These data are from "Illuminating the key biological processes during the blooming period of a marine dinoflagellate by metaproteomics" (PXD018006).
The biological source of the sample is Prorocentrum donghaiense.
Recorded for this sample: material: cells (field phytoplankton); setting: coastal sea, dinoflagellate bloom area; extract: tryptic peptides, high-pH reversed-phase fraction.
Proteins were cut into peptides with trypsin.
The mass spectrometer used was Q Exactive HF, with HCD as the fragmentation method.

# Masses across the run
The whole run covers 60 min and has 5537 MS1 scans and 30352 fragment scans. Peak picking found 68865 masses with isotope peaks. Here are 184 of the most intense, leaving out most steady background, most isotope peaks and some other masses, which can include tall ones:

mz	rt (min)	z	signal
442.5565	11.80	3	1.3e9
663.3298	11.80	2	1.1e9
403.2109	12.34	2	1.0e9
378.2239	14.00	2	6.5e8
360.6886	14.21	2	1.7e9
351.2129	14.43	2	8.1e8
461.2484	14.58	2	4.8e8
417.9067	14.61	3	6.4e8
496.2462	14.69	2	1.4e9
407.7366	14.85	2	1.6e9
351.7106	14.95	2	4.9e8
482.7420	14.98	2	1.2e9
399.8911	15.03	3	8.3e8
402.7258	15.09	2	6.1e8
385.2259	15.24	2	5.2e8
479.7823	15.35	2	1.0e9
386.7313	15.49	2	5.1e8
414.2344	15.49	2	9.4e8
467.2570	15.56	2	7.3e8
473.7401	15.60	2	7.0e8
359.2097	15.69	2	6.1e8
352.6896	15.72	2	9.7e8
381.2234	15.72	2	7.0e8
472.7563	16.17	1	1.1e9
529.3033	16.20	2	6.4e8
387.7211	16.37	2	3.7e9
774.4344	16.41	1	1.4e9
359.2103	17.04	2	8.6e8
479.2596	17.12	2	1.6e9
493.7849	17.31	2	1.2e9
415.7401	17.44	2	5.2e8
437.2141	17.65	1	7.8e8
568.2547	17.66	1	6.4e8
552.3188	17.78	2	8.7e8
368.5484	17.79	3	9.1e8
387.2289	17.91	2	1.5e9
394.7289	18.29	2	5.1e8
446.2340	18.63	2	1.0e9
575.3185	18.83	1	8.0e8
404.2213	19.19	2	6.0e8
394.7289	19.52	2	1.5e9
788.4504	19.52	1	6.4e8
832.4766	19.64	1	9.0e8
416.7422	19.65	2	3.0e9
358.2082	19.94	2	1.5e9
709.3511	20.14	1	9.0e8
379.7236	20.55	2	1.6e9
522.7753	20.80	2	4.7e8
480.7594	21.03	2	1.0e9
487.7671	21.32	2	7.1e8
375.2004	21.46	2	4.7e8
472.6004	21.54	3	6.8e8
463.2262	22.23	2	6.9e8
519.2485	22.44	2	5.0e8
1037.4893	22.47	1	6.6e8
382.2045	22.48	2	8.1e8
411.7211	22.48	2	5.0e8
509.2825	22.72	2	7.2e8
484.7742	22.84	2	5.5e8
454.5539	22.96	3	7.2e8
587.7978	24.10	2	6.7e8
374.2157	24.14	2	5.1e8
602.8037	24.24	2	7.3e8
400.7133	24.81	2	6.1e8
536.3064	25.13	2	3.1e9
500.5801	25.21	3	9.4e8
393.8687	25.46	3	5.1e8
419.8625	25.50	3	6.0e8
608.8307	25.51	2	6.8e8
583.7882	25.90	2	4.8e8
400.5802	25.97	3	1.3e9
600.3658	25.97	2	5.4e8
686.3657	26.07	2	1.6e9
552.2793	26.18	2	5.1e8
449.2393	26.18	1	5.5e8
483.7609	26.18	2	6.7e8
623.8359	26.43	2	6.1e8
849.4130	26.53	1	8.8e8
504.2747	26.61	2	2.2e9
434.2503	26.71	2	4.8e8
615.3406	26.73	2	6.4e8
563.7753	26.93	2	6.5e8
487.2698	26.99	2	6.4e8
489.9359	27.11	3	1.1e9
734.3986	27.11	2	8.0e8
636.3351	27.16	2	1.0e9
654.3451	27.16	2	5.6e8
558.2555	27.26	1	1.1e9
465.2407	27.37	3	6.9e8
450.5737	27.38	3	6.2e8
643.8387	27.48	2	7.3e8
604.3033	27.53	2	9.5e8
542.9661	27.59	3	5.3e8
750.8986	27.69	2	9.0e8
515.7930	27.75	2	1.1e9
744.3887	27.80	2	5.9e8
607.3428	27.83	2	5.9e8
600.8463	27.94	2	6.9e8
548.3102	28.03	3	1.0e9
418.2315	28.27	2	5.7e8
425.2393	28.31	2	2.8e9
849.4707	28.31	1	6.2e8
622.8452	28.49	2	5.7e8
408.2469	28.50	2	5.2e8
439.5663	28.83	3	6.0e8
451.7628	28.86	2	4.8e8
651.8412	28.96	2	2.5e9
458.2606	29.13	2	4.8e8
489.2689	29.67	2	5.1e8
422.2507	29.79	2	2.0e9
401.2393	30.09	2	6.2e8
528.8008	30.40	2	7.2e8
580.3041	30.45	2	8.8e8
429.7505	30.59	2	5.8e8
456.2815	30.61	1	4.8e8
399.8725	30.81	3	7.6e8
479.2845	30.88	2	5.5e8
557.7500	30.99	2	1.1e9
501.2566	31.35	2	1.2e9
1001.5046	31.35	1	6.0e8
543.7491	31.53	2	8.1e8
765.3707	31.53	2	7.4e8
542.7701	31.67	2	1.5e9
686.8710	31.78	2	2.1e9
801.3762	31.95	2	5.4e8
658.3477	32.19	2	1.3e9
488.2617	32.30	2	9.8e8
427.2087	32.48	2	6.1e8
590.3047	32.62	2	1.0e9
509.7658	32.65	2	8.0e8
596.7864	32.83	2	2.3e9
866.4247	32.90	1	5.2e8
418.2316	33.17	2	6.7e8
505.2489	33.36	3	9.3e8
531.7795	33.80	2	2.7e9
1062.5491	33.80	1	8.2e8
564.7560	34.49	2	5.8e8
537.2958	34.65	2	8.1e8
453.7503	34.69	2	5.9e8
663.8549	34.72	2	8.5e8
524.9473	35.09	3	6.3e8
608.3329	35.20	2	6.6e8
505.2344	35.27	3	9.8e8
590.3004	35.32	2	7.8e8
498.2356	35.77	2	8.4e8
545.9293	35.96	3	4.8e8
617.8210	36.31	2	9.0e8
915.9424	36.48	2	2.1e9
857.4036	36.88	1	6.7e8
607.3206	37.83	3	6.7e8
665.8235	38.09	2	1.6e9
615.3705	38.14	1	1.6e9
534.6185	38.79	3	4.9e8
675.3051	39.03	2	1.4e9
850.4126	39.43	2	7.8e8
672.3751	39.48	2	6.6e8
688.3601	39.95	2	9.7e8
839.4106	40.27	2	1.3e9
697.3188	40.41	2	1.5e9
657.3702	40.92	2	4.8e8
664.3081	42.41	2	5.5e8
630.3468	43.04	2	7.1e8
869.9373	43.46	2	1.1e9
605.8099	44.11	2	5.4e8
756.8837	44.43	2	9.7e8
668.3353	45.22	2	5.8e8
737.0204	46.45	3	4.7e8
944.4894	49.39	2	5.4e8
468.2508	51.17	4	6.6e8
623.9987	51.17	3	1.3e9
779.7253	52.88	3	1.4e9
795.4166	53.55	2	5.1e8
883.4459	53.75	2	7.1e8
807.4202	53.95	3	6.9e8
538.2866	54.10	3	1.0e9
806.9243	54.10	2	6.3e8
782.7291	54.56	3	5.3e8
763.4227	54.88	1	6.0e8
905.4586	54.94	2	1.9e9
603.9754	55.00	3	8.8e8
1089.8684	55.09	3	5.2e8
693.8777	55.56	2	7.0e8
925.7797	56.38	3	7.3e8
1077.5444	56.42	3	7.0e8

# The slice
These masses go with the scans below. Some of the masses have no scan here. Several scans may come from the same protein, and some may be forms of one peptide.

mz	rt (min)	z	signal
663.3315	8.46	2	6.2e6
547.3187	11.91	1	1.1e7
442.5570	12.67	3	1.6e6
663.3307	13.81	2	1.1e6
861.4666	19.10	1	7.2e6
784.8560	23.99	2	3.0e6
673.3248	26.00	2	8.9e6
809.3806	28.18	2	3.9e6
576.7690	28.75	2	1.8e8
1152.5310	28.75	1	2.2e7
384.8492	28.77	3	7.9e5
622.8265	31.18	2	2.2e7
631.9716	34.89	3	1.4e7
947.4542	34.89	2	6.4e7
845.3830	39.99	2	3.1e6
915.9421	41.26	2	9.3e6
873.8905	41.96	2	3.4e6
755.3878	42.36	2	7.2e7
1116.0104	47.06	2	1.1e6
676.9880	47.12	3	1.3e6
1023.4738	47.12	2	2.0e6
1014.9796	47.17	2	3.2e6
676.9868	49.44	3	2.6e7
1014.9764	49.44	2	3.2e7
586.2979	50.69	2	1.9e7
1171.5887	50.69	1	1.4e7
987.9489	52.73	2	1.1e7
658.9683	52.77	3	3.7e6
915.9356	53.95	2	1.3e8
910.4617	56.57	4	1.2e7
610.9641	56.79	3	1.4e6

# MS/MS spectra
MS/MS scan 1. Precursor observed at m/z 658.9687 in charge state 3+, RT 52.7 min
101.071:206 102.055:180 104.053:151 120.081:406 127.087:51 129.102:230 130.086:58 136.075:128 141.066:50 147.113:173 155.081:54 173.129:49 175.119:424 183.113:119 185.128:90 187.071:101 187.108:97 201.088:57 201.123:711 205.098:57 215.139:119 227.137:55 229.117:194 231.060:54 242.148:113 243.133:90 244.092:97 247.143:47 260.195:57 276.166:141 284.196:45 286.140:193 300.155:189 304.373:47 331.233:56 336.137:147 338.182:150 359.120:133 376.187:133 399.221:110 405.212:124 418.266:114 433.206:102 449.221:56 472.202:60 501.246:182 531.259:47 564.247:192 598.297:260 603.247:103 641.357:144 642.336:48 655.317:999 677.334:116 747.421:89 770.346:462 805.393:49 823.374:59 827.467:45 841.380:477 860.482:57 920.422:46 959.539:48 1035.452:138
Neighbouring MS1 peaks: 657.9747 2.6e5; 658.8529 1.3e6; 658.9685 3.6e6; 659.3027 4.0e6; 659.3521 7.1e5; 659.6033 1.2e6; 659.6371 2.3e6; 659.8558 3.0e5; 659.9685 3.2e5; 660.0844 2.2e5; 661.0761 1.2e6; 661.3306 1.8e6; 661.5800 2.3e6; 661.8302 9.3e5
Fragment matches: 175.119 -> y1 +R, 338.182 -> y2 +Y, 501.246 -> y3 +Y, 598.297 -> y4 +P, 655.317 -> y5 +G, 770.346 -> y6 +D, 841.380 -> y7 +A, 229.117 -> b2 +N(deam)I, 286.140 -> b3 +G, 433.206 -> b4 +F, 564.247 -> b5 +M, 677.334 -> b6 +L, 805.393 -> b7 +Q, 920.422 -> b8 +D, 1035.452 -> b9 +D, 823.374 -> y7-H2O, 201.123 -> a2, 405.212 -> a4, 127.087 -> int GP-CO, 155.081 -> int GP, 187.071 -> int AD, 205.098 -> int GF, 231.060 -> int DD, 242.148 -> int LQ, 244.092 -> int QD, 336.137 -> int GFM, 359.120 -> int QDD, 449.221 -> int IGFM, 472.202 -> int LQDD, 101.071 -> imm. Q, 104.053 -> imm. M, 120.081 -> imm. F, 136.075 -> imm. Y
Best match: N(deam)IGFMLQDDVADGPYYR
How sure: 0.98
From: ribulose-bisphosphate carboxylase (rbcL, U3NHZ5, Prorocentrum donghaiense)

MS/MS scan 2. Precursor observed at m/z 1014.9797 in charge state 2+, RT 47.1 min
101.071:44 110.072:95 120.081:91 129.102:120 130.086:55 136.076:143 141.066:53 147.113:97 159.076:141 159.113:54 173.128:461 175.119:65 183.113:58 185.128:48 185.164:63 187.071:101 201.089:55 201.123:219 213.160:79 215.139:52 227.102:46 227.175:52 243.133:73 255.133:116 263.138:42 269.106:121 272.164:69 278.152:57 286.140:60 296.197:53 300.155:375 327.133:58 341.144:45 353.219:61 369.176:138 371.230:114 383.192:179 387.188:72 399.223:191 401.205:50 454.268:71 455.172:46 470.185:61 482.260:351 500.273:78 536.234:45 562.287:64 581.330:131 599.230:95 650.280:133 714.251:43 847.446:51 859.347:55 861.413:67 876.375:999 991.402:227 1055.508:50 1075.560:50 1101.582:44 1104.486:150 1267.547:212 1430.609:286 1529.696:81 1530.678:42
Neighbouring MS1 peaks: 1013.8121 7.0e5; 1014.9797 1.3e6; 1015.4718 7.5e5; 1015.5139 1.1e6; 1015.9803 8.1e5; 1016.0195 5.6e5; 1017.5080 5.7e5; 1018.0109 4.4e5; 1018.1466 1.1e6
Fragment matches: 147.113 -> y1 +K, 278.152 -> y2 +M, 536.234 -> y4 +EE, 650.280 -> y5 +N, 876.375 -> y7 +PE, 991.402 -> y8 +D, 1104.486 -> y9 +I, 1267.547 -> y10 +Y, 1430.609 -> y11 +Y, 201.123 -> b2 +TV, 387.188 -> b4 +DA, 500.273 -> b5 +L, 129.102 -> y1-H2O, 130.086 -> y1-NH3, 859.347 -> y7-NH3, 183.113 -> b2-H2O, 369.176 -> b4-H2O, 482.260 -> b5-H2O, 581.330 -> b6-H2O, 173.128 -> a2, 159.076 -> int DA-CO, 185.128 -> int AL, 185.164 -> int LV-CO, 187.071 -> int DA, 213.160 -> int LV, 227.102 -> int PE, 263.138 -> int VY, 286.140 -> int VDA, 300.155 -> int DAL, 327.133 -> int YY, 341.144 -> int PEN, 399.223 -> int VDAL, 470.185 -> int PENE, 599.230 -> int PENEE, 136.076 -> imm. Y
Best match: TVDALVYYIDPENEEMK
How sure: 0.99
From: ribulose-bisphosphate carboxylase (rbcL, U3NHZ5, Prorocentrum donghaiense)

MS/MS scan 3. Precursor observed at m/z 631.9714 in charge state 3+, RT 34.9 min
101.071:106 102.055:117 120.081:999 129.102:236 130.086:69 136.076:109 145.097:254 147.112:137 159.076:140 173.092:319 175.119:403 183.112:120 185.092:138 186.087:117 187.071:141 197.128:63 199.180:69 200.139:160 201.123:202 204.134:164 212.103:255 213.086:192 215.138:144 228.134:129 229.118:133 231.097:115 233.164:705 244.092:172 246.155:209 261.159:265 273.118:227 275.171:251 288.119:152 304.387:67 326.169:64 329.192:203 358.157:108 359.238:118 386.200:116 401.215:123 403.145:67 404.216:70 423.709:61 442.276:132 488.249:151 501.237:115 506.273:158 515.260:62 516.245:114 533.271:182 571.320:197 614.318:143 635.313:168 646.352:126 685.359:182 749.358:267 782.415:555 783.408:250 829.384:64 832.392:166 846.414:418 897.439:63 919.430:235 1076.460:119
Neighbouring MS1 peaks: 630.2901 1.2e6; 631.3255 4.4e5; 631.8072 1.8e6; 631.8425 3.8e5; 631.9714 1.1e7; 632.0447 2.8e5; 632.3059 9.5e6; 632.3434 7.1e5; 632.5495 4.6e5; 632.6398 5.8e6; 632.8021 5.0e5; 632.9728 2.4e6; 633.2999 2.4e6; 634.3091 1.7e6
Fragment matches: 175.119 -> y1 +R, 246.155 -> y2 +A, 359.238 -> y3 +I, 506.273 -> y4 +M(ox), 635.313 -> y5 +E, 749.358 -> y6 +N, 846.414 -> y7 +P, 423.709 -> y7++, 1076.460 -> y9 +DD, 261.159 -> b2 +LF, 533.271 -> b5 +SAN, 646.352 -> b6 +I, 442.276 -> y4-CH4SO, 571.320 -> y5-CH4SO, 685.359 -> y6-CH4SO, 782.415 -> y7-CH4SO, 829.384 -> y7-NH3, 897.439 -> y8-CH4SO, 401.215 -> b4-H2O, 515.260 -> b5-H2O, 516.245 -> b5-NH3, 233.164 -> a2, 273.118 -> int SAN, 288.119 -> int TAD, 386.200 -> int SANI, 403.145 -> int TADD, 102.055 -> imm. E, 120.081 -> imm. F
Best match: LFSANITADDPNEM(ox)IAR
How sure: 0.99
From: ribulose-bisphosphate carboxylase (rbcL, U3NHZ5, Prorocentrum donghaiense)

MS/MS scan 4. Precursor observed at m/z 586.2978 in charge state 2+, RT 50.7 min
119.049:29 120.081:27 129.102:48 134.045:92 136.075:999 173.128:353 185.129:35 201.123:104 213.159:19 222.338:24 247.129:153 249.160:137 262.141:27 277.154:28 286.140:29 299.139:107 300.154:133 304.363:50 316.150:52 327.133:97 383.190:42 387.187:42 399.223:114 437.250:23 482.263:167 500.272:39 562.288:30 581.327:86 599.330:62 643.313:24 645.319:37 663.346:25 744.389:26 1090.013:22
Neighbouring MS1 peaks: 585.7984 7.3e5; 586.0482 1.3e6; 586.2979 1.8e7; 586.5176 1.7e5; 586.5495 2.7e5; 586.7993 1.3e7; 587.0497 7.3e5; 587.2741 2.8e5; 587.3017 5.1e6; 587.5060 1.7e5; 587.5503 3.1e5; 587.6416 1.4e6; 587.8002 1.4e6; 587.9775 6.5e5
Against scan 2, this peptide measures about 857.36 Da lighter. The peaks in common include that scan's b2, b4 and b5. Moved by the same mass: that scan's y9 to 247.129 (y2 here).
Fragment matches: 134.045 -> y1 +D, 247.129 -> y2 +I, 201.123 -> b2 +TV, 316.150 -> b3 +D, 387.187 -> b4 +A, 500.272 -> b5 +L, 482.263 -> b5-H2O, 581.327 -> b6-H2O, 744.389 -> b7-H2O, 173.128 -> a2, 185.129 -> int AL, 213.159 -> int LV, 249.160 -> int YI-CO, 277.154 -> int YI, 286.140 -> int VDA, 299.139 -> int YY-CO, 300.154 -> int DAL, 327.133 -> int YY, 399.223 -> int VDAL, 136.075 -> imm. Y
Best match: TVDALVYYID
How sure: 0.99
From: ribulose-bisphosphate carboxylase (rbcL, U3NHZ5, Prorocentrum donghaiense)

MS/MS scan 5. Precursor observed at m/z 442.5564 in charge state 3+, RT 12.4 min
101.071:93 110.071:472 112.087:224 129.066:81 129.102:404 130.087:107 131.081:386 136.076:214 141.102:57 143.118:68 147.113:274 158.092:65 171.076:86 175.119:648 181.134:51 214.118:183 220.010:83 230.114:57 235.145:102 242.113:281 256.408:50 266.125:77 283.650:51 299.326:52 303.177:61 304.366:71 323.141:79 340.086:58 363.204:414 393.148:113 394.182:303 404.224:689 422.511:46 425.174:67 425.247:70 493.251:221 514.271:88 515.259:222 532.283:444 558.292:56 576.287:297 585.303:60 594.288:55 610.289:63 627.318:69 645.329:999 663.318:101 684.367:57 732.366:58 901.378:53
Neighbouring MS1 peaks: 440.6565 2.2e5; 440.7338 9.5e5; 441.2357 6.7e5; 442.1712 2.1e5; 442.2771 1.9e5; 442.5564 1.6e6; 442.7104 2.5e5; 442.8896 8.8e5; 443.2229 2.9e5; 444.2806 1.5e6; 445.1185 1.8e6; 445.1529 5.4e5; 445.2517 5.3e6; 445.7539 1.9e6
Fragment matches: 175.119 -> y1 +R, 303.177 -> y2 +Q, 404.224 -> y3 +T, 532.283 -> y4 +Q, 645.329 -> y5 +P(ox), 732.366 -> y6 +S, 129.066 -> b2 +AG, 266.125 -> b3 +H, 394.182 -> b5 +GA, 493.251 -> b6 +V, 158.092 -> y1-NH3, 514.271 -> y4-H2O, 515.259 -> y4-NH3, 627.318 -> y5-H2O, 663.318 -> b8-H2O, 101.071 -> a2, 214.118 -> int P(ox)Q-CO, 230.114 -> int QT, 242.113 -> int P(ox)Q, 110.071 -> imm. H, 112.087 -> imm. R-NH3
Best match: AGHGAVTSP(ox)QTQR
How sure: 0.90
From: ribulose-bisphosphate carboxylase (rbcL, U3NHZ5, Prorocentrum donghaiense)

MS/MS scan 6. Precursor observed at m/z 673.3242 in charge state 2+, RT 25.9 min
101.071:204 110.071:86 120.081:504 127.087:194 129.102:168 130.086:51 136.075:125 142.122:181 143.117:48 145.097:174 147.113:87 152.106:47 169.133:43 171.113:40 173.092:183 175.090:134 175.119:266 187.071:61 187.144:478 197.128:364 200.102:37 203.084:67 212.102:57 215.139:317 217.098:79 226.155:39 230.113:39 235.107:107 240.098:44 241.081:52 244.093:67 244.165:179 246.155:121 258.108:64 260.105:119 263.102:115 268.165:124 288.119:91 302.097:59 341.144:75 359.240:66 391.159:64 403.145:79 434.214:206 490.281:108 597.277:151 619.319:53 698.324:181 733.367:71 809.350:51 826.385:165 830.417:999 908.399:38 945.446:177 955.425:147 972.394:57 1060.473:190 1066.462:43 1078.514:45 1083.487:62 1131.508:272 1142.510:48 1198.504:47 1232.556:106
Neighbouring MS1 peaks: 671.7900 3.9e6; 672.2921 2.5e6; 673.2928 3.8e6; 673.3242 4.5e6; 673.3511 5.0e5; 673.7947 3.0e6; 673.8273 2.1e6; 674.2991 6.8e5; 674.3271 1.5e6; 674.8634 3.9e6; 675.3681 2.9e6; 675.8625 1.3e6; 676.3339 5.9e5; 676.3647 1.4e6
Compared with scan 3, the neutral mass is about 548.26 Da lighter. Recurring here: scan 3's y1, y2 and y3.
Fragment matches: 175.119 -> y1 +R, 246.155 -> y2 +A, 359.240 -> y3 +I, 490.281 -> y4 +M, 619.319 -> y5 +E, 733.367 -> y6 +N, 830.417 -> y7 +P, 945.446 -> y8 +D, 1060.473 -> y9 +D, 1131.508 -> y10 +A, 1232.556 -> y11 +T, 215.139 -> b2 +IT, 197.128 -> b2-H2O, 268.165 -> b3-H2O, 187.144 -> a2, 145.097 -> int TA-CO, 173.092 -> int TA, 187.071 -> int AD, 212.102 -> int PN, 244.093 -> int NE, 288.119 -> int TAD, 302.097 -> int ADD, 341.144 -> int PNE, 403.145 -> int TADD
Best match: ITADDPNEMIAR
How sure: 0.99
From: ribulose-bisphosphate carboxylase (rbcL, U3NHZ5, Prorocentrum donghaiense)

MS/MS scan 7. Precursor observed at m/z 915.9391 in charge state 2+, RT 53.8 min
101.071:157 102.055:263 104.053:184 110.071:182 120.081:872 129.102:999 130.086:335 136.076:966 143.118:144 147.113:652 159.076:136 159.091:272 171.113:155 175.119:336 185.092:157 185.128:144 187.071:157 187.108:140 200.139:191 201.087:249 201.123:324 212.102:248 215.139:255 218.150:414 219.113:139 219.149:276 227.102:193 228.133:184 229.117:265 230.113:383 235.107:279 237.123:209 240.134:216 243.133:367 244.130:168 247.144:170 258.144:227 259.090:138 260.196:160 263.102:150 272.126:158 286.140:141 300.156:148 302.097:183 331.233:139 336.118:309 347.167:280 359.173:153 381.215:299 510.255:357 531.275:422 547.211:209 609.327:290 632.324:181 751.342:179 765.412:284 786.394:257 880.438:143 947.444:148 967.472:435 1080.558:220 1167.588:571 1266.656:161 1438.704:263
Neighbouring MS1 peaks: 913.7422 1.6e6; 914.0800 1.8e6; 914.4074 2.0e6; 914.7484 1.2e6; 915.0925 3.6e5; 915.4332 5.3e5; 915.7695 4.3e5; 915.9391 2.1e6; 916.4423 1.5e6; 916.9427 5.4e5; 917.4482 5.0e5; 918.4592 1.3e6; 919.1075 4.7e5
Fragment matches: 147.113 -> y1 +K, 218.150 -> y2 +A, 381.215 -> y3 +Y, 510.255 -> y4 +E, 609.327 -> y5 +V, 765.412 -> y7 +GV, 880.438 -> y8 +D, 967.472 -> y9 +S, 1080.558 -> y10 +L, 1167.588 -> y11 +S, 1266.656 -> y12 +V, 1438.704 -> y14 +GD, 230.113 -> b3 +AGT, 129.102 -> y1-H2O, 130.086 -> y1-NH3, 200.139 -> y2-H2O, 201.123 -> y2-NH3, 212.102 -> b3-H2O, 547.211 -> b6-H2O, 101.071 -> a2, 272.126 -> int GDV, 336.118 -> int YGD, 102.055 -> imm. E, 136.076 -> imm. Y
Best match: AGTYGDVSLSDGVVEYAK
How sure: 0.99
From: ribulose-bisphosphate carboxylase (rbcL, U3NHZ5, Prorocentrum donghaiense)

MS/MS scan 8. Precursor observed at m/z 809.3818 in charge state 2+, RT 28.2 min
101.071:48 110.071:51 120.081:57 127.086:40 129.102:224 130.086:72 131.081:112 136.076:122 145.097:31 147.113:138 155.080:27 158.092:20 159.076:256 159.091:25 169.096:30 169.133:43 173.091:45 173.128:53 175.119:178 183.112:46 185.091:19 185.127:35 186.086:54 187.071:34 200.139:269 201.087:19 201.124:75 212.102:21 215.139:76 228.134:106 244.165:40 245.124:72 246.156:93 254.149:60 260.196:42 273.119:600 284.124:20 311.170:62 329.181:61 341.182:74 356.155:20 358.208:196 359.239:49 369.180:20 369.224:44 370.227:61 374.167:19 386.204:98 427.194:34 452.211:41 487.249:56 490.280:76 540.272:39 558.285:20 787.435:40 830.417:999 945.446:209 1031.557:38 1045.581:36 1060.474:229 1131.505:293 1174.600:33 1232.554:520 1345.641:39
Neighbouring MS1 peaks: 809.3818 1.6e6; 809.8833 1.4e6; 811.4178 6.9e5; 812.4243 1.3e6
Against scan 6, the neutral mass is about 272.12 Da heavier. Recurring here: that scan's y2, y3, y4, y7, y8, y9, y10 and y11. Shifted by that mass: that scan's b2 to 487.249 (b5 here).
Fragment matches: 175.119 -> y1 +R, 246.156 -> y2 +A, 359.239 -> y3 +I, 490.280 -> y4 +M, 830.417 -> y7 +PNE, 945.446 -> y8 +D, 1060.474 -> y9 +D, 1131.505 -> y10 +A, 1232.554 -> y11 +T, 1345.641 -> y12 +I, 159.076 -> b2 +SA, 273.119 -> b3 +N, 386.204 -> b4 +I, 487.249 -> b5 +T, 558.285 -> b6 +A, 158.092 -> y1-NH3, 369.180 -> b4-NH3, 540.272 -> b6-H2O, 131.081 -> a2, 245.124 -> a3, 358.208 -> a4, 145.097 -> int TA-CO, 155.080 -> int TA-H2O, 173.091 -> int TA, 185.127 -> int IA, 186.086 -> int AN, 187.071 -> int AD, 200.139 -> int NI-CO, 212.102 -> int PN, 215.139 -> int IT, 228.134 -> int NI, 311.170 -> int NIT-H2O, 329.181 -> int NIT
Best match: SANITADDPNEMIAR
How sure: 0.99
From: ribulose-bisphosphate carboxylase (rbcL, U3NHZ5, Prorocentrum donghaiense)

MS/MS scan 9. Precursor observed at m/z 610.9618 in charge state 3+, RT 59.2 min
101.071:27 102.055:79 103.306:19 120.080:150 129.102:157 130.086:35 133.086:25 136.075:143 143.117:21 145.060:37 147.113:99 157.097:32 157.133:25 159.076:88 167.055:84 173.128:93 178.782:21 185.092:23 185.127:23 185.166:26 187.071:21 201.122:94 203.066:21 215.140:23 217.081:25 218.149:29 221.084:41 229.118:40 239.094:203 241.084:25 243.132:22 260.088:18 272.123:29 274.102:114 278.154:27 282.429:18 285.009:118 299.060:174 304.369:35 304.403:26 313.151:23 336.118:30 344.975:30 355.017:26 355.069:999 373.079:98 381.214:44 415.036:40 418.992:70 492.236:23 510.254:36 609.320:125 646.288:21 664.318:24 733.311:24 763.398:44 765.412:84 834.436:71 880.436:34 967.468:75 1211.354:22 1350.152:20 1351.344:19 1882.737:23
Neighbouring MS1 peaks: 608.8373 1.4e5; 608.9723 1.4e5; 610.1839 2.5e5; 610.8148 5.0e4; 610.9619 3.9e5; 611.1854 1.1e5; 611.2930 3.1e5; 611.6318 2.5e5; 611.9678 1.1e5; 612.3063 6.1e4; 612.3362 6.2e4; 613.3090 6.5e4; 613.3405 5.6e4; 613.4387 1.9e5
The same neutral mass as scan 7, at another charge, but 5 min later. Recurring here: that scan's y1, y2, y3, y4, y5, y7, y8 and y9.
Fragment matches: 147.113 -> y1 +K, 218.149 -> y2 +A, 381.214 -> y3 +Y, 510.254 -> y4 +E, 609.320 -> y5 +V, 765.412 -> y7 +GV, 880.436 -> y8 +D, 967.468 -> y9 +S, 129.102 -> y1-H2O, 130.086 -> y1-NH3, 201.122 -> y2-NH3, 492.236 -> y4-H2O, 646.288 -> b7-H2O, 733.311 -> b8-H2O, 101.071 -> a2, 260.088 -> int SDG, 272.123 -> int GDV, 336.118 -> int YGD, 102.055 -> imm. E, 136.075 -> imm. Y
Best match: AGTYGDVSLSDGVVEYAK
How sure: 0.90
From: ribulose-bisphosphate carboxylase (rbcL, U3NHZ5, Prorocentrum donghaiense)

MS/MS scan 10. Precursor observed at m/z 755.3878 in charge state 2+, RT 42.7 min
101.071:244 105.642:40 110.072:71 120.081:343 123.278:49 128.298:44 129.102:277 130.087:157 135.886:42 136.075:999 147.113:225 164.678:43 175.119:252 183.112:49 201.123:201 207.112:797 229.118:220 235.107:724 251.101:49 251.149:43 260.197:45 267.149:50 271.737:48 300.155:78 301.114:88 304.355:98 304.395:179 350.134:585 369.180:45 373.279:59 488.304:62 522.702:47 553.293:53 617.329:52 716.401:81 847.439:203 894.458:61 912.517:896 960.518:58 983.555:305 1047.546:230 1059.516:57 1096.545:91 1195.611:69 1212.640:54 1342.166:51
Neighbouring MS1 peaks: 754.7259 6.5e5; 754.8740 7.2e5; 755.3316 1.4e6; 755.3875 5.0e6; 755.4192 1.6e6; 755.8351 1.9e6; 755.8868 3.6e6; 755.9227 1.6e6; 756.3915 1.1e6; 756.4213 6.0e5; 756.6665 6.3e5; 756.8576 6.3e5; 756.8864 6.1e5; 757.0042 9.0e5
Fragment matches: 147.113 -> y1 +K, 260.197 -> y2 +I, 373.279 -> y3 +L, 488.304 -> y4 +D, 847.439 -> y7 +TEE, 960.518 -> y8 +L, 1047.546 -> y9 +S, 235.107 -> b2 +YA, 350.134 -> b3 +D, 129.102 -> y1-H2O, 130.087 -> y1-NH3, 207.112 -> a2, 183.112 -> int LS-H2O, 201.123 -> int LS, 229.118 -> int DL, 300.155 -> int ADL, 136.075 -> imm. Y
Best match: YADLSLTEEDLIK
How sure: 0.99
From: ribulose-bisphosphate carboxylase (rbcL, U3NHZ5, Prorocentrum donghaiense)

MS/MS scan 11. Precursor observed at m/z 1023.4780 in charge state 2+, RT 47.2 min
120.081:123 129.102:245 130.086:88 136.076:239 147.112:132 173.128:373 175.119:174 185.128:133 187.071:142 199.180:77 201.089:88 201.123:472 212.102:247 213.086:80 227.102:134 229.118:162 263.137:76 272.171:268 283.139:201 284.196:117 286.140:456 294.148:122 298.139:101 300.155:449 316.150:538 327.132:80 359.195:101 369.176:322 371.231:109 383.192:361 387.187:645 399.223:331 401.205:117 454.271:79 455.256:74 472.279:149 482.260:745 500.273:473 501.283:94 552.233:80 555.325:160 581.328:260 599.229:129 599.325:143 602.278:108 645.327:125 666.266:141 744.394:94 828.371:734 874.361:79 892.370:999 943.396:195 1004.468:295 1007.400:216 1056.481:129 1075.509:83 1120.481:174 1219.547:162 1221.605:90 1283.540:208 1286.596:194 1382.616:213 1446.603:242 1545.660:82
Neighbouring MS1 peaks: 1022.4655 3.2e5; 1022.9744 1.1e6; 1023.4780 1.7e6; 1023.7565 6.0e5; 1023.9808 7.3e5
Fragment matches: 147.112 -> y1 +K, 294.148 -> y2 +M(ox), 552.233 -> y4 +EE, 892.370 -> y7 +PEN, 1007.400 -> y8 +D, 1120.481 -> y9 +I, 1283.540 -> y10 +Y, 1446.603 -> y11 +Y, 201.123 -> b2 +TV, 316.150 -> b3 +D, 387.187 -> b4 +A, 500.273 -> b5 +L, 129.102 -> y1-H2O, 130.086 -> y1-NH3, 602.278 -> y5-CH4SO, 828.371 -> y7-CH4SO, 874.361 -> y7-H2O, 943.396 -> y8-CH4SO, 1056.481 -> y9-CH4SO, 1219.547 -> y10-CH4SO, 1382.616 -> y11-CH4SO, 298.139 -> b3-H2O, 369.176 -> b4-H2O, 482.260 -> b5-H2O, 581.328 -> b6-H2O, 744.394 -> b7-H2O, 173.128 -> a2, 472.279 -> a5, 185.128 -> int AL, 187.071 -> int DA, 213.086 -> int DP, 227.102 -> int PE, 229.118 -> int ID, 263.137 -> int VY, 284.196 -> int ALV, 286.140 -> int VDA, 300.155 -> int DAL, 327.132 -> int YY, 399.223 -> int VDAL, 599.229 -> int PENEE, 136.076 -> imm. Y
Best match: TVDALVYYIDPENEEM(ox)K isolated at M+1
How sure: 0.99
From: ribulose-bisphosphate carboxylase (rbcL, U3NHZ5, Prorocentrum donghaiense)

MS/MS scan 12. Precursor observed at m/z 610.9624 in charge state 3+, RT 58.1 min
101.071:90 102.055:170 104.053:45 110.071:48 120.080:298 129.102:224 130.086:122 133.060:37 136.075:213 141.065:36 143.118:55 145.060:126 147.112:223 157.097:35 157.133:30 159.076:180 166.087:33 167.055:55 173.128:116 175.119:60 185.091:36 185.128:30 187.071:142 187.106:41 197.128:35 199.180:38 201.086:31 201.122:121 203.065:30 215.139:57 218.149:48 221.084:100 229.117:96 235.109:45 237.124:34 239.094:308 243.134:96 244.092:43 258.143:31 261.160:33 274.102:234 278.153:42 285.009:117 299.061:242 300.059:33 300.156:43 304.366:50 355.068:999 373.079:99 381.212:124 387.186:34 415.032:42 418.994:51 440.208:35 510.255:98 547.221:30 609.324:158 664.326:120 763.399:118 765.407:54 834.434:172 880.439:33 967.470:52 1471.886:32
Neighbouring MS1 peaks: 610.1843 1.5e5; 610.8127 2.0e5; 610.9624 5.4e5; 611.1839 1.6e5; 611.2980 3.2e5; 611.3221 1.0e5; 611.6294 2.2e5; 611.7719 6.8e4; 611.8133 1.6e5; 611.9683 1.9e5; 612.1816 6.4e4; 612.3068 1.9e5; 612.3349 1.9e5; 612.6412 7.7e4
The same neutral mass as scan 7, in a different charge state, but 4 min later. Recurring here: scan 7's y1, y2, y3, y4, y5, y7, y8 and y9.
Fragment matches: 147.112 -> y1 +K, 218.149 -> y2 +A, 381.212 -> y3 +Y, 510.255 -> y4 +E, 609.324 -> y5 +V, 765.407 -> y7 +GV, 880.439 -> y8 +D, 967.470 -> y9 +S, 129.102 -> y1-H2O, 130.086 -> y1-NH3, 201.122 -> y2-NH3, 101.071 -> a2, 102.055 -> imm. E, 136.075 -> imm. Y
Best match: AGTYGDVSLSDGVVEYAK
How sure: 0.90
From: ribulose-bisphosphate carboxylase (rbcL, U3NHZ5, Prorocentrum donghaiense)

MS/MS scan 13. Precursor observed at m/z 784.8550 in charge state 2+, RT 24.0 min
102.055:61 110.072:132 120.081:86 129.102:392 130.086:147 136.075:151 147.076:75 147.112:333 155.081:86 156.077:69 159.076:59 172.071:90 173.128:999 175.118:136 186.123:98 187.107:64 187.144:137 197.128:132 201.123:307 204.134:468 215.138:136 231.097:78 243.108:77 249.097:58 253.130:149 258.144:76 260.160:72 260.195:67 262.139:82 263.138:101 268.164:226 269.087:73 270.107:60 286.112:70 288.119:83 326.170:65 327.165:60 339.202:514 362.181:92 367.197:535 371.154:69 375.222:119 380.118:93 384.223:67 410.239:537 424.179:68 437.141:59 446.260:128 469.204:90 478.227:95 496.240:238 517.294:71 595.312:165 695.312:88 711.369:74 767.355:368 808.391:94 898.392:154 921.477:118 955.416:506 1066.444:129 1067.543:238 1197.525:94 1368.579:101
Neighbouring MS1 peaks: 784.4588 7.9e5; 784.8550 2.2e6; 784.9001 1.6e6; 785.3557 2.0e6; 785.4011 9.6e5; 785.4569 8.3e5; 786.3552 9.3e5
Fragment matches: 147.112 -> y1 +K, 204.134 -> y2 +G, 367.197 -> y3 +Y, 496.240 -> y4 +E, 595.312 -> y5 +V, 767.355 -> y7 +GD, 898.392 -> y8 +M, 955.416 -> y9 +G, 1197.525 -> y11 +NQ, 1368.579 -> y13 +GN, 201.123 -> b2 +SI, 258.144 -> b3 +G, 129.102 -> y1-H2O, 130.086 -> y1-NH3, 186.123 -> y2-H2O, 187.107 -> y2-NH3, 478.227 -> y4-H2O, 1066.444 -> y10-NH3, 469.204 -> b5-NH3, 173.128 -> a2, 172.071 -> int GN, 243.108 -> int NQ, 286.112 -> int GNN, 102.055 -> imm. E, 136.075 -> imm. Y
Best match: SIGNNQGMGDVEYGK
How sure: 0.99
From: ribulose-bisphosphate carboxylase (rbcL, U3NHZ5, Prorocentrum donghaiense)

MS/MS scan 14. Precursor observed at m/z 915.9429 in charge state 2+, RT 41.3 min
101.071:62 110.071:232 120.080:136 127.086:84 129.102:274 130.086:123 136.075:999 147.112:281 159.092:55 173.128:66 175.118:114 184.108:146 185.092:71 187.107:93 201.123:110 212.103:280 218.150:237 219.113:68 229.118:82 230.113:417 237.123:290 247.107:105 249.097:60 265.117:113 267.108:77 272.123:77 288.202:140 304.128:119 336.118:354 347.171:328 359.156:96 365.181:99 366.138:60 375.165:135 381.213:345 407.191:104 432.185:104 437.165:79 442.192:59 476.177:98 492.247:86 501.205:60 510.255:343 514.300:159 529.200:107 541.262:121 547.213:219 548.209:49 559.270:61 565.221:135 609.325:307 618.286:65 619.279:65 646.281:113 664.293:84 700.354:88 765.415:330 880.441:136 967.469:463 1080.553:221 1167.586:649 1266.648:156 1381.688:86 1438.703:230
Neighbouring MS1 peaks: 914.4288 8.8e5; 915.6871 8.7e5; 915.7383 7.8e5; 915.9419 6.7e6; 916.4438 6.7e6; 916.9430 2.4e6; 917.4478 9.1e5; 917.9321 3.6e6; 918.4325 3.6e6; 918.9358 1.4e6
Same neutral mass as scan 12, at another charge, but 17 min earlier. The peaks in common include scan 12's y1, y2, y3, y4, y5, y7, y8 and y9.
Fragment matches: 147.112 -> y1 +K, 218.150 -> y2 +A, 381.213 -> y3 +Y, 510.255 -> y4 +E, 609.325 -> y5 +V, 765.415 -> y7 +GV, 880.441 -> y8 +D, 967.469 -> y9 +S, 1080.553 -> y10 +L, 1167.586 -> y11 +S, 1266.648 -> y12 +V, 1381.688 -> y13 +D, 1438.703 -> y14 +G, 230.113 -> b3 +AGT, 565.221 -> b6 +YGD, 664.293 -> b7 +V, 129.102 -> y1-H2O, 130.086 -> y1-NH3, 201.123 -> y2-NH3, 492.247 -> y4-H2O, 212.103 -> b3-H2O, 375.165 -> b4-H2O, 432.185 -> b5-H2O, 547.213 -> b6-H2O, 646.281 -> b7-H2O, 101.071 -> a2, 187.107 -> int VS, 229.118 -> int VE, 237.123 -> int TY-CO, 247.107 -> int TY-H2O, 265.117 -> int TY, 272.123 -> int GDV, 336.118 -> int YGD, 359.156 -> int GDVS, 437.165 -> int TYGD, 136.075 -> imm. Y
Best match: AGTYGDVSLSDGVVEYAK
How sure: 0.99
From: ribulose-bisphosphate carboxylase (rbcL, U3NHZ5, Prorocentrum donghaiense)

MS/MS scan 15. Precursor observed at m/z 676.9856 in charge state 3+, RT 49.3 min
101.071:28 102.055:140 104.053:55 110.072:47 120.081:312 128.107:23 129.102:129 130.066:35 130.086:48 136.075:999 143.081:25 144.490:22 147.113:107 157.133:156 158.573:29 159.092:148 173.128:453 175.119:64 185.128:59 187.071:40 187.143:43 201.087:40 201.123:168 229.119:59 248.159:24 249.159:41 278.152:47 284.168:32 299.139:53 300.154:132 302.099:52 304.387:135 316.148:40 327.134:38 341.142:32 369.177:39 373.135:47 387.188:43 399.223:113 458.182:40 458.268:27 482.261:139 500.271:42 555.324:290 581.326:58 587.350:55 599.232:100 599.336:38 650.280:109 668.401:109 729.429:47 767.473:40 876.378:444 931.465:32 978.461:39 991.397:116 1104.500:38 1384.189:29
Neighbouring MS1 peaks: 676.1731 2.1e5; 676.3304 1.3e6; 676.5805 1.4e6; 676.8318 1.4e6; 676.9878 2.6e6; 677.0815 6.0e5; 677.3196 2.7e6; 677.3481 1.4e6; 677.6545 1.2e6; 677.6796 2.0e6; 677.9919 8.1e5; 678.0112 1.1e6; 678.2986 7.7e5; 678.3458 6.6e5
The same neutral mass as scan 2, in a different charge state, but 2 min later. Shared peaks include scan 2's b4, b5, y1, y2, y5, y7, y8 and y9.
Fragment matches: 147.113 -> y1 +K, 278.152 -> y2 +M, 650.280 -> y5 +NEE, 876.378 -> y7 +PE, 991.397 -> y8 +D, 1104.500 -> y9 +I, 201.123 -> b2 +TV, 316.148 -> b3 +D, 387.188 -> b4 +A, 500.271 -> b5 +L, 599.336 -> b6 +V, 129.102 -> y1-H2O, 130.086 -> y1-NH3, 369.177 -> b4-H2O, 482.261 -> b5-H2O, 581.326 -> b6-H2O, 173.128 -> a2, 157.133 -> int AL-CO, 185.128 -> int AL, 187.071 -> int DA, 229.119 -> int ID, 299.139 -> int YY-CO, 300.154 -> int DAL, 327.134 -> int YY, 341.142 -> int PEN, 373.135 -> int ENE, 399.223 -> int VDAL, 599.232 -> int PENEE, 102.055 -> imm. E, 104.053 -> imm. M, 136.075 -> imm. Y
Best match: TVDALVYYIDPENEEMK
How sure: 0.99
From: ribulose-bisphosphate carboxylase (rbcL, U3NHZ5, Prorocentrum donghaiense)

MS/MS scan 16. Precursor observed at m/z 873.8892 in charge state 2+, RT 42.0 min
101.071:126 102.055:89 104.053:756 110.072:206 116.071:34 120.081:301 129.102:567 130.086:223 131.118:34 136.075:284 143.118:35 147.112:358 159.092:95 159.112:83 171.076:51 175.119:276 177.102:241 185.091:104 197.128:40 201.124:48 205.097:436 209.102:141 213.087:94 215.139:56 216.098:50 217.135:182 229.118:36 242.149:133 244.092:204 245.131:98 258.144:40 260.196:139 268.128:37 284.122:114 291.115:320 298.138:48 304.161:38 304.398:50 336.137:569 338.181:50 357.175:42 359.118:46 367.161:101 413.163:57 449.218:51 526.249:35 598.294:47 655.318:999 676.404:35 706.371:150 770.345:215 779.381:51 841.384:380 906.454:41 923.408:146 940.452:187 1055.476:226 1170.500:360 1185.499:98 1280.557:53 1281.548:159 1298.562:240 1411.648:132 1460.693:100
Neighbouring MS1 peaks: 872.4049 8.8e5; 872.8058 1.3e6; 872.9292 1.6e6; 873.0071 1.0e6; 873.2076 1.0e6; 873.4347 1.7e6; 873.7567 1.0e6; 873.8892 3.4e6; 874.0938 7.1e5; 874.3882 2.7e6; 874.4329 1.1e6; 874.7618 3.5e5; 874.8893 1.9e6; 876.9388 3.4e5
Against scan 1, this peptide measures about 228.12 Da lighter. Shared peaks include that scan's y1, y2, y4, y5, y6 and y7. Shifted by that mass: that scan's b6 to 449.218 (b4 here).
Fragment matches: 175.119 -> y1 +R, 338.181 -> y2 +Y, 598.294 -> y4 +PY, 655.318 -> y5 +G, 770.345 -> y6 +D, 841.384 -> y7 +A, 940.452 -> y8 +V, 1055.476 -> y9 +D, 1170.500 -> y10 +D, 1298.562 -> y11 +Q, 1411.648 -> y12 +L, 205.097 -> b2 +GF, 336.137 -> b3 +M, 449.218 -> b4 +L, 1280.557 -> y11-H2O, 177.102 -> a2, 216.098 -> int QD-CO, 217.135 -> int ML-CO, 242.149 -> int LQ, 244.092 -> int QD, 245.131 -> int ML, 357.175 -> int LQD, 359.118 -> int QDD, 101.071 -> imm. Q, 104.053 -> imm. M, 120.081 -> imm. F, 136.075 -> imm. Y
Best match: GFMLQDDVADGPYYR
How sure: 0.99
From: ribulose-bisphosphate carboxylase (rbcL, U3NHZ5, Prorocentrum donghaiense)

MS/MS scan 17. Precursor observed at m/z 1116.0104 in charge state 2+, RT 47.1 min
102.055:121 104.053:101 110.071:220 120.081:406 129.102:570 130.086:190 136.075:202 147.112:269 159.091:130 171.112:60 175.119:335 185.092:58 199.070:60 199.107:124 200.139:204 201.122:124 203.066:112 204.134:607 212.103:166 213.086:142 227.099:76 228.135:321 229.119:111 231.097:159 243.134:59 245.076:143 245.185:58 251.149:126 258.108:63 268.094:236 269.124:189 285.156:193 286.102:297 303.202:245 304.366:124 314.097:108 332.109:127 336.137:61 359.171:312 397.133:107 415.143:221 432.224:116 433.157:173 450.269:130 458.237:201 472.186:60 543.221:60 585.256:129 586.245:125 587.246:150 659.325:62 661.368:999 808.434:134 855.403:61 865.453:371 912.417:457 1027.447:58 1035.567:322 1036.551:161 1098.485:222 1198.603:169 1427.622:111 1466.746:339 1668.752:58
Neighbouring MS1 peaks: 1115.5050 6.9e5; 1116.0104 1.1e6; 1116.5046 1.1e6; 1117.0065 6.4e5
Fragment matches: 855.403 -> y6, 912.417 -> y7 +G, 1027.447 -> y8 +D, 1098.485 -> y9 +A, 1427.622 -> y12 +DDV, 1668.752 -> y14 +LQ, 228.135 -> b2 +NI, 285.156 -> b3 +G, 432.224 -> b4 +F, 258.108 -> y2-H2O, 659.325 -> b6-NH3, 200.139 -> a2, 336.137 -> int GFM, 102.055 -> imm. E, 104.053 -> imm. M, 120.081 -> imm. F, 136.075 -> imm. Y
Best match: NIGFMLQDDVADGPYYRQE
How sure: 0.99
From: ribulose-bisphosphate carboxylase (rbcL, U3NHZ5, Prorocentrum donghaiense)

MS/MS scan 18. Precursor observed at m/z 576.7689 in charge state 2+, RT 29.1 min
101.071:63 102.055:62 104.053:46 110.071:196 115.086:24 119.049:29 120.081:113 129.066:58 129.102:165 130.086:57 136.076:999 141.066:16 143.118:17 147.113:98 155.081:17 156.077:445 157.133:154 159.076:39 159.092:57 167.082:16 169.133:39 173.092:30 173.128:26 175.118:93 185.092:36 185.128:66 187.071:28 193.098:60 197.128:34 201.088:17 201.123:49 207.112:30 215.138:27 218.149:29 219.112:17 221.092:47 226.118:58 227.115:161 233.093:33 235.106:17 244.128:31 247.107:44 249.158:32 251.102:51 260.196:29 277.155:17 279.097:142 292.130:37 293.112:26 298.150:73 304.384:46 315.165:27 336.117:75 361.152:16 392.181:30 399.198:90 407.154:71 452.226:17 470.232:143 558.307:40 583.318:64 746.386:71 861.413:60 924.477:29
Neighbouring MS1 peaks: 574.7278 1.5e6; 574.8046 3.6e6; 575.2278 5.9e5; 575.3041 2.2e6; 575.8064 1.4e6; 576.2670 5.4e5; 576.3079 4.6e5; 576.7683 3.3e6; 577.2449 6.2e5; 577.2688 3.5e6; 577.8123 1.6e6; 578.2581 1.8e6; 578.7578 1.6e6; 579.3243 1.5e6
Fragment matches: 156.077 -> y1 +H, 227.115 -> y2 +A, 298.150 -> y3 +A, 399.198 -> y4 +T, 470.232 -> y5 +A, 583.318 -> y6 +L, 746.386 -> y7 +Y, 861.413 -> y8 +D, 129.066 -> b2 +AG, 292.130 -> b3 +Y, 407.154 -> b4 +D, 452.226 -> y5-H2O, 101.071 -> a2, 155.081 -> int AT-H2O, 157.133 -> int LA-CO, 173.092 -> int AT, 185.128 -> int LA, 193.098 -> int GY-CO, 221.092 -> int GY, 226.118 -> int ATA-H2O, 244.128 -> int ATA, 249.158 -> int YL-CO, 251.102 -> int YD-CO, 277.155 -> int YL, 279.097 -> int YD, 315.165 -> int ATAA, 336.117 -> int GYD, 392.181 -> int DYL, 110.071 -> imm. H, 136.076 -> imm. Y
Best match: AGYDYLATAAH
How sure: 0.99
From: ribulose-bisphosphate carboxylase (rbcL, U3NHZ5, Prorocentrum donghaiense)

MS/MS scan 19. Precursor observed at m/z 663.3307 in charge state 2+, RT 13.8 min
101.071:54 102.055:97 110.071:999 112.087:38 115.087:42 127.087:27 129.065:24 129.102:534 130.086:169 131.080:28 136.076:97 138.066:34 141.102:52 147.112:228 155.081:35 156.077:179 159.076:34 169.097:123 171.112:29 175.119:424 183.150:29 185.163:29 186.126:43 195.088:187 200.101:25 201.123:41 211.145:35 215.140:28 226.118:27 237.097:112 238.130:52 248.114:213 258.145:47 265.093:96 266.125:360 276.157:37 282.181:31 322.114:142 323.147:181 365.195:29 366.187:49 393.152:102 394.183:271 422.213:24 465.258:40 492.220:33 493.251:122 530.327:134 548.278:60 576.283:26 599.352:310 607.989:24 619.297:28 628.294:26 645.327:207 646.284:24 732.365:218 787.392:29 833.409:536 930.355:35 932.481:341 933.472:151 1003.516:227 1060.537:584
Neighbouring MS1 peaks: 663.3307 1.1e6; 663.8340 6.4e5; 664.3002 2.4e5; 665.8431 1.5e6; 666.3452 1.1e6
Fragment matches: 175.119 -> y1 +R, 645.327 -> y5, 732.365 -> y6 +S, 833.409 -> y7 +T, 932.481 -> y8 +V, 1003.516 -> y9 +A, 1060.537 -> y10 +G, 129.065 -> b2 +AG, 266.125 -> b3 +H, 323.147 -> b4 +G, 394.183 -> b5 +A, 493.251 -> b6 +V, 619.297 -> y12-NH3++, 248.114 -> b3-H2O, 101.071 -> a2, 238.130 -> a3, 366.187 -> a5, 465.258 -> a6, 171.112 -> int AV, 195.088 -> int GH, 201.123 -> int VT, 365.195 -> int HGAV, 110.071 -> imm. H, 112.087 -> imm. R-NH3
Best match: AGHGAVTSP(ox)QTQR
How sure: 0.40
From: ribulose-bisphosphate carboxylase (rbcL, U3NHZ5, Prorocentrum donghaiense), if the peptide is right

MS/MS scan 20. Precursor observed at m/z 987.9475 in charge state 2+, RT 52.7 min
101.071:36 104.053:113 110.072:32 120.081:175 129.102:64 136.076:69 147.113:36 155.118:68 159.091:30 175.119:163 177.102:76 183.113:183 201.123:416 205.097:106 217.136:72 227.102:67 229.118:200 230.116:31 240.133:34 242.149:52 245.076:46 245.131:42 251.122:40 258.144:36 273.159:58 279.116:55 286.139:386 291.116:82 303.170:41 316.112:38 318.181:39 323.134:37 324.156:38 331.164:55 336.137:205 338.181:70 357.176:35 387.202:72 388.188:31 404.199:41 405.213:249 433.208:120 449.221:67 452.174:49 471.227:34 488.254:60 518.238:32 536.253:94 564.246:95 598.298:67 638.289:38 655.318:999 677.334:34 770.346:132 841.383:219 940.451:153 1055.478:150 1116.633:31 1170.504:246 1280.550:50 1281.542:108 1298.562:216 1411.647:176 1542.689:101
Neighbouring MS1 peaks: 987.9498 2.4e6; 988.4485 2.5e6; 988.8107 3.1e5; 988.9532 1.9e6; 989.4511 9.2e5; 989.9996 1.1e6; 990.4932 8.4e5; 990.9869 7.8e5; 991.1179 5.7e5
Same neutral mass as scan 1, in a different charge state and at about the same time. The peaks in common include that scan's b5, b6, y1, y2, y4, y5, y6 and y7.
Fragment matches: 175.119 -> y1 +R, 338.181 -> y2 +Y, 598.298 -> y4 +PY, 655.318 -> y5 +G, 770.346 -> y6 +D, 841.383 -> y7 +A, 940.451 -> y8 +V, 1055.478 -> y9 +D, 1170.504 -> y10 +D, 1298.562 -> y11 +Q, 1411.647 -> y12 +L, 1542.689 -> y13 +M, 229.118 -> b2 +N(deam)I, 286.139 -> b3 +G, 433.208 -> b4 +F, 564.246 -> b5 +M, 677.334 -> b6 +L, 638.289 -> y5-NH3, 1280.550 -> y11-H2O, 1281.542 -> y11-NH3, 201.123 -> a2, 258.144 -> a3, 405.213 -> a4, 536.253 -> a5, 177.102 -> int GF-CO, 205.097 -> int GF, 217.136 -> int ML-CO, 242.149 -> int LQ, 245.131 -> int ML, 251.122 -> int FM-CO, 279.116 -> int FM, 318.181 -> int IGF, 336.137 -> int GFM, 357.176 -> int LQD, 449.221 -> int IGFM, 101.071 -> imm. Q, 104.053 -> imm. M, 120.081 -> imm. F, 136.076 -> imm. Y
Best match: N(deam)IGFMLQDDVADGPYYR
How sure: 0.98
From: ribulose-bisphosphate carboxylase (rbcL, U3NHZ5, Prorocentrum donghaiense)

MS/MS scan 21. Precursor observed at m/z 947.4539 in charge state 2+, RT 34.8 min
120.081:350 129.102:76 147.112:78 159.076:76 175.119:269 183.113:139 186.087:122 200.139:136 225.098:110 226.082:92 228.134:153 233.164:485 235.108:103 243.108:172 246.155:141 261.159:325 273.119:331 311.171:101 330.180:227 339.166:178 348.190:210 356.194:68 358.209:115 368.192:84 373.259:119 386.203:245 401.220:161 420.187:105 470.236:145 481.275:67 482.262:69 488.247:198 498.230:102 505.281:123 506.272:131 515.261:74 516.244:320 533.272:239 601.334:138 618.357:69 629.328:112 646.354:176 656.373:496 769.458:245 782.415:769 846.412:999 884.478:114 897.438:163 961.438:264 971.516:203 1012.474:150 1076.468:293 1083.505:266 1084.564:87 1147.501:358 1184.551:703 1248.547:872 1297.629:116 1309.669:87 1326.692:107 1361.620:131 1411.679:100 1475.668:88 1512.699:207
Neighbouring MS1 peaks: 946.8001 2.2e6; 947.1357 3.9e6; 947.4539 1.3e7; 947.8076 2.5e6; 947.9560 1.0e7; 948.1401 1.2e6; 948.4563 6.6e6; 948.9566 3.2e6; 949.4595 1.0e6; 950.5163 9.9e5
The same neutral mass as scan 3, at another charge and at about the same time. Recurring here: scan 3's b2, b5, b6, y1, y2, y4, y7 and y9.
Fragment matches: 175.119 -> y1 +R, 246.155 -> y2 +A, 506.272 -> y4 +M(ox)I, 846.412 -> y7 +PNE, 961.438 -> y8 +D, 1076.468 -> y9 +D, 1147.501 -> y10 +A, 1248.547 -> y11 +T, 1361.620 -> y12 +I, 1475.668 -> y13 +N, 261.159 -> b2 +LF, 348.190 -> b3 +S, 533.272 -> b5 +AN, 646.354 -> b6 +I, 782.415 -> y7-CH4SO, 897.438 -> y8-CH4SO, 1083.505 -> y10-CH4SO, 1184.551 -> y11-CH4SO, 1297.629 -> y12-CH4SO, 1411.679 -> y13-CH4SO, 330.180 -> b3-H2O, 401.220 -> b4-H2O, 515.261 -> b5-H2O, 516.244 -> b5-NH3, 629.328 -> b6-NH3, 233.164 -> a2, 618.357 -> a6, 159.076 -> int SA, 186.087 -> int AN, 200.139 -> int NI-CO, 228.134 -> int NI, 235.108 -> int FS, 273.119 -> int SAN, 386.203 -> int SANI, 420.187 -> int FSAN, 120.081 -> imm. F
Best match: LFSANITADDPNEM(ox)IAR
How sure: 0.99
From: ribulose-bisphosphate carboxylase (rbcL, U3NHZ5, Prorocentrum donghaiense)

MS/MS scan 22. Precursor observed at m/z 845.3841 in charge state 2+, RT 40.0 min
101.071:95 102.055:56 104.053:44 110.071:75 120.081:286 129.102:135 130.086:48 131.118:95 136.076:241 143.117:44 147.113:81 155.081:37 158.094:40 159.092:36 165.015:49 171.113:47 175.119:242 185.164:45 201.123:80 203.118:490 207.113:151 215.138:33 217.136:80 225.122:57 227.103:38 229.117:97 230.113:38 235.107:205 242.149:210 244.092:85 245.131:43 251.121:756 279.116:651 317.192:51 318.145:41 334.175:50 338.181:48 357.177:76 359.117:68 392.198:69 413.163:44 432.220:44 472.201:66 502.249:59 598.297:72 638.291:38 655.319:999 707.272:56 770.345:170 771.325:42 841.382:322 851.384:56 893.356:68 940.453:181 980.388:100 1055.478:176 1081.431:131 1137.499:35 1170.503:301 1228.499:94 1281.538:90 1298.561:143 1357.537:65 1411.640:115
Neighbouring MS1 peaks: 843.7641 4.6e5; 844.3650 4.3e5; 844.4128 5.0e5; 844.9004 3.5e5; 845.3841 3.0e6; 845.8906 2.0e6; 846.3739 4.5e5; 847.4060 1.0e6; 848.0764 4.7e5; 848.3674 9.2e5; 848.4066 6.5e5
Compared with scan 16, the neutral mass is about 57.01 Da lighter. The peaks in common include that scan's y5, y6, y7, y8, y9, y10, y11 and y12. Moved by the same mass: that scan's b4 to 392.198 (b3 here).
Fragment matches: 175.119 -> y1 +R, 338.181 -> y2 +Y, 598.297 -> y4 +PY, 655.319 -> y5 +G, 770.345 -> y6 +D, 841.382 -> y7 +A, 940.453 -> y8 +V, 1055.478 -> y9 +D, 1170.503 -> y10 +D, 1298.561 -> y11 +Q, 1411.640 -> y12 +L, 279.116 -> b2 +FM, 392.198 -> b3 +L, 158.094 -> y1-NH3, 638.291 -> y5-NH3, 1281.538 -> y11-NH3, 502.249 -> b4-H2O, 251.121 -> a2, 143.117 -> int VA-CO, 155.081 -> int GP, 171.113 -> int VA, 217.136 -> int ML-CO, 242.149 -> int LQ, 244.092 -> int QD, 245.131 -> int ML, 318.145 -> int GPY, 357.177 -> int LQD, 359.117 -> int QDD, 472.201 -> int LQDD, 101.071 -> imm. Q, 104.053 -> imm. M, 120.081 -> imm. F, 136.076 -> imm. Y
Best match: FMLQDDVADGPYYR
How sure: 0.99
From: ribulose-bisphosphate carboxylase (rbcL, U3NHZ5, Prorocentrum donghaiense)

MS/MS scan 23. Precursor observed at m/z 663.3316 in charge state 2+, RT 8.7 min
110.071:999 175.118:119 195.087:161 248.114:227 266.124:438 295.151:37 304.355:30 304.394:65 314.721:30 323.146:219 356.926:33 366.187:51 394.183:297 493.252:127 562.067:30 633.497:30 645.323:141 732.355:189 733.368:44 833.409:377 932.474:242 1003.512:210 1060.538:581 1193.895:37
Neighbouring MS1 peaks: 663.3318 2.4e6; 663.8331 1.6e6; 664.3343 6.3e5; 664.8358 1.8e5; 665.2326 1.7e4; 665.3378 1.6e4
The same neutral mass as scan 5, at another charge, but 4 min earlier. Recurring here: that scan's b3, b5, b6, y1, y5 and y6.
Fragment matches: 175.118 -> y1 +R, 645.323 -> y5, 732.355 -> y6 +S, 833.409 -> y7 +T, 932.474 -> y8 +V, 1003.512 -> y9 +A, 1060.538 -> y10 +G, 266.124 -> b3 +AGH, 323.146 -> b4 +G, 394.183 -> b5 +A, 493.252 -> b6 +V, 248.114 -> b3-H2O, 295.151 -> a4, 366.187 -> a5, 195.087 -> int GH, 110.071 -> imm. H
Best match: AGHGAVTSP(ox)QTQR
How sure: 0.70
From: ribulose-bisphosphate carboxylase (rbcL, U3NHZ5, Prorocentrum donghaiense), if the peptide is right

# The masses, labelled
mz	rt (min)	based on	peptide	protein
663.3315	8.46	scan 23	AGHGAVTSP(ox)QTQR (uncertain)	rbcL, if the peptide is right
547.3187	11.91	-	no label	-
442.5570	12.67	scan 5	AGHGAVTSP(ox)QTQR	rbcL
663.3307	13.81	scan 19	AGHGAVTSP(ox)QTQR (only a guess)	rbcL, if the peptide is right
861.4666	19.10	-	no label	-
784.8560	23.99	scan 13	SIGNNQGMGDVEYGK	rbcL
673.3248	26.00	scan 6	ITADDPNEMIAR	rbcL
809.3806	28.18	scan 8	SANITADDPNEMIAR	rbcL
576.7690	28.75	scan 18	AGYDYLATAAH	rbcL
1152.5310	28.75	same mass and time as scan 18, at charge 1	AGYDYLATAAH	rbcL
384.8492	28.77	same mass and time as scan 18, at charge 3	AGYDYLATAAH	rbcL
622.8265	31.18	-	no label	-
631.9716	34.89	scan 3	LFSANITADDPNEM(ox)IAR	rbcL
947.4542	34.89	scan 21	LFSANITADDPNEM(ox)IAR	rbcL
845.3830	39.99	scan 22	FMLQDDVADGPYYR	rbcL
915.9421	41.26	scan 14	AGTYGDVSLSDGVVEYAK	rbcL
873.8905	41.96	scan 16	GFMLQDDVADGPYYR	rbcL
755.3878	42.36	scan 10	YADLSLTEEDLIK	rbcL
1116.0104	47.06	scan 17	NIGFMLQDDVADGPYYRQE	rbcL
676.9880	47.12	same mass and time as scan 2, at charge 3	TVDALVYYIDPENEEMK	rbcL
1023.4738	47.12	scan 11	TVDALVYYIDPENEEM(ox)K isolated at M+1	rbcL
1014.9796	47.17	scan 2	TVDALVYYIDPENEEMK	rbcL
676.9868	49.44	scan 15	TVDALVYYIDPENEEMK	rbcL
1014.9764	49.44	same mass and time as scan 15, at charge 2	TVDALVYYIDPENEEMK	rbcL
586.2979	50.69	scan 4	TVDALVYYID	rbcL
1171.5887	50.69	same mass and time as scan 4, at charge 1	TVDALVYYID	rbcL
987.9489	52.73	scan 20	N(deam)IGFMLQDDVADGPYYR	rbcL
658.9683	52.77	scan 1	N(deam)IGFMLQDDVADGPYYR	rbcL
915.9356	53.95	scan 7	AGTYGDVSLSDGVVEYAK	rbcL
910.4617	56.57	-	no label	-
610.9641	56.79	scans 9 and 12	AGTYGDVSLSDGVVEYAK	rbcL

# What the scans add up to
- Scans 1, 2, 3, 4, 5, 6, 7, 8, 9, 10, 11, 12, 13, 14, 15, 16, 17, 18, 20, 21 and 22: 14 peptides of ribulose-bisphosphate carboxylase (rbcL, U3NHZ5, Prorocentrum donghaiense). These scans cover residues 51-63, 78-88, 110-126, 152-166, 271-287, 333-345, 382-400 and 466-483 of its 637 residues. Scans 19 and 23 may belong here too.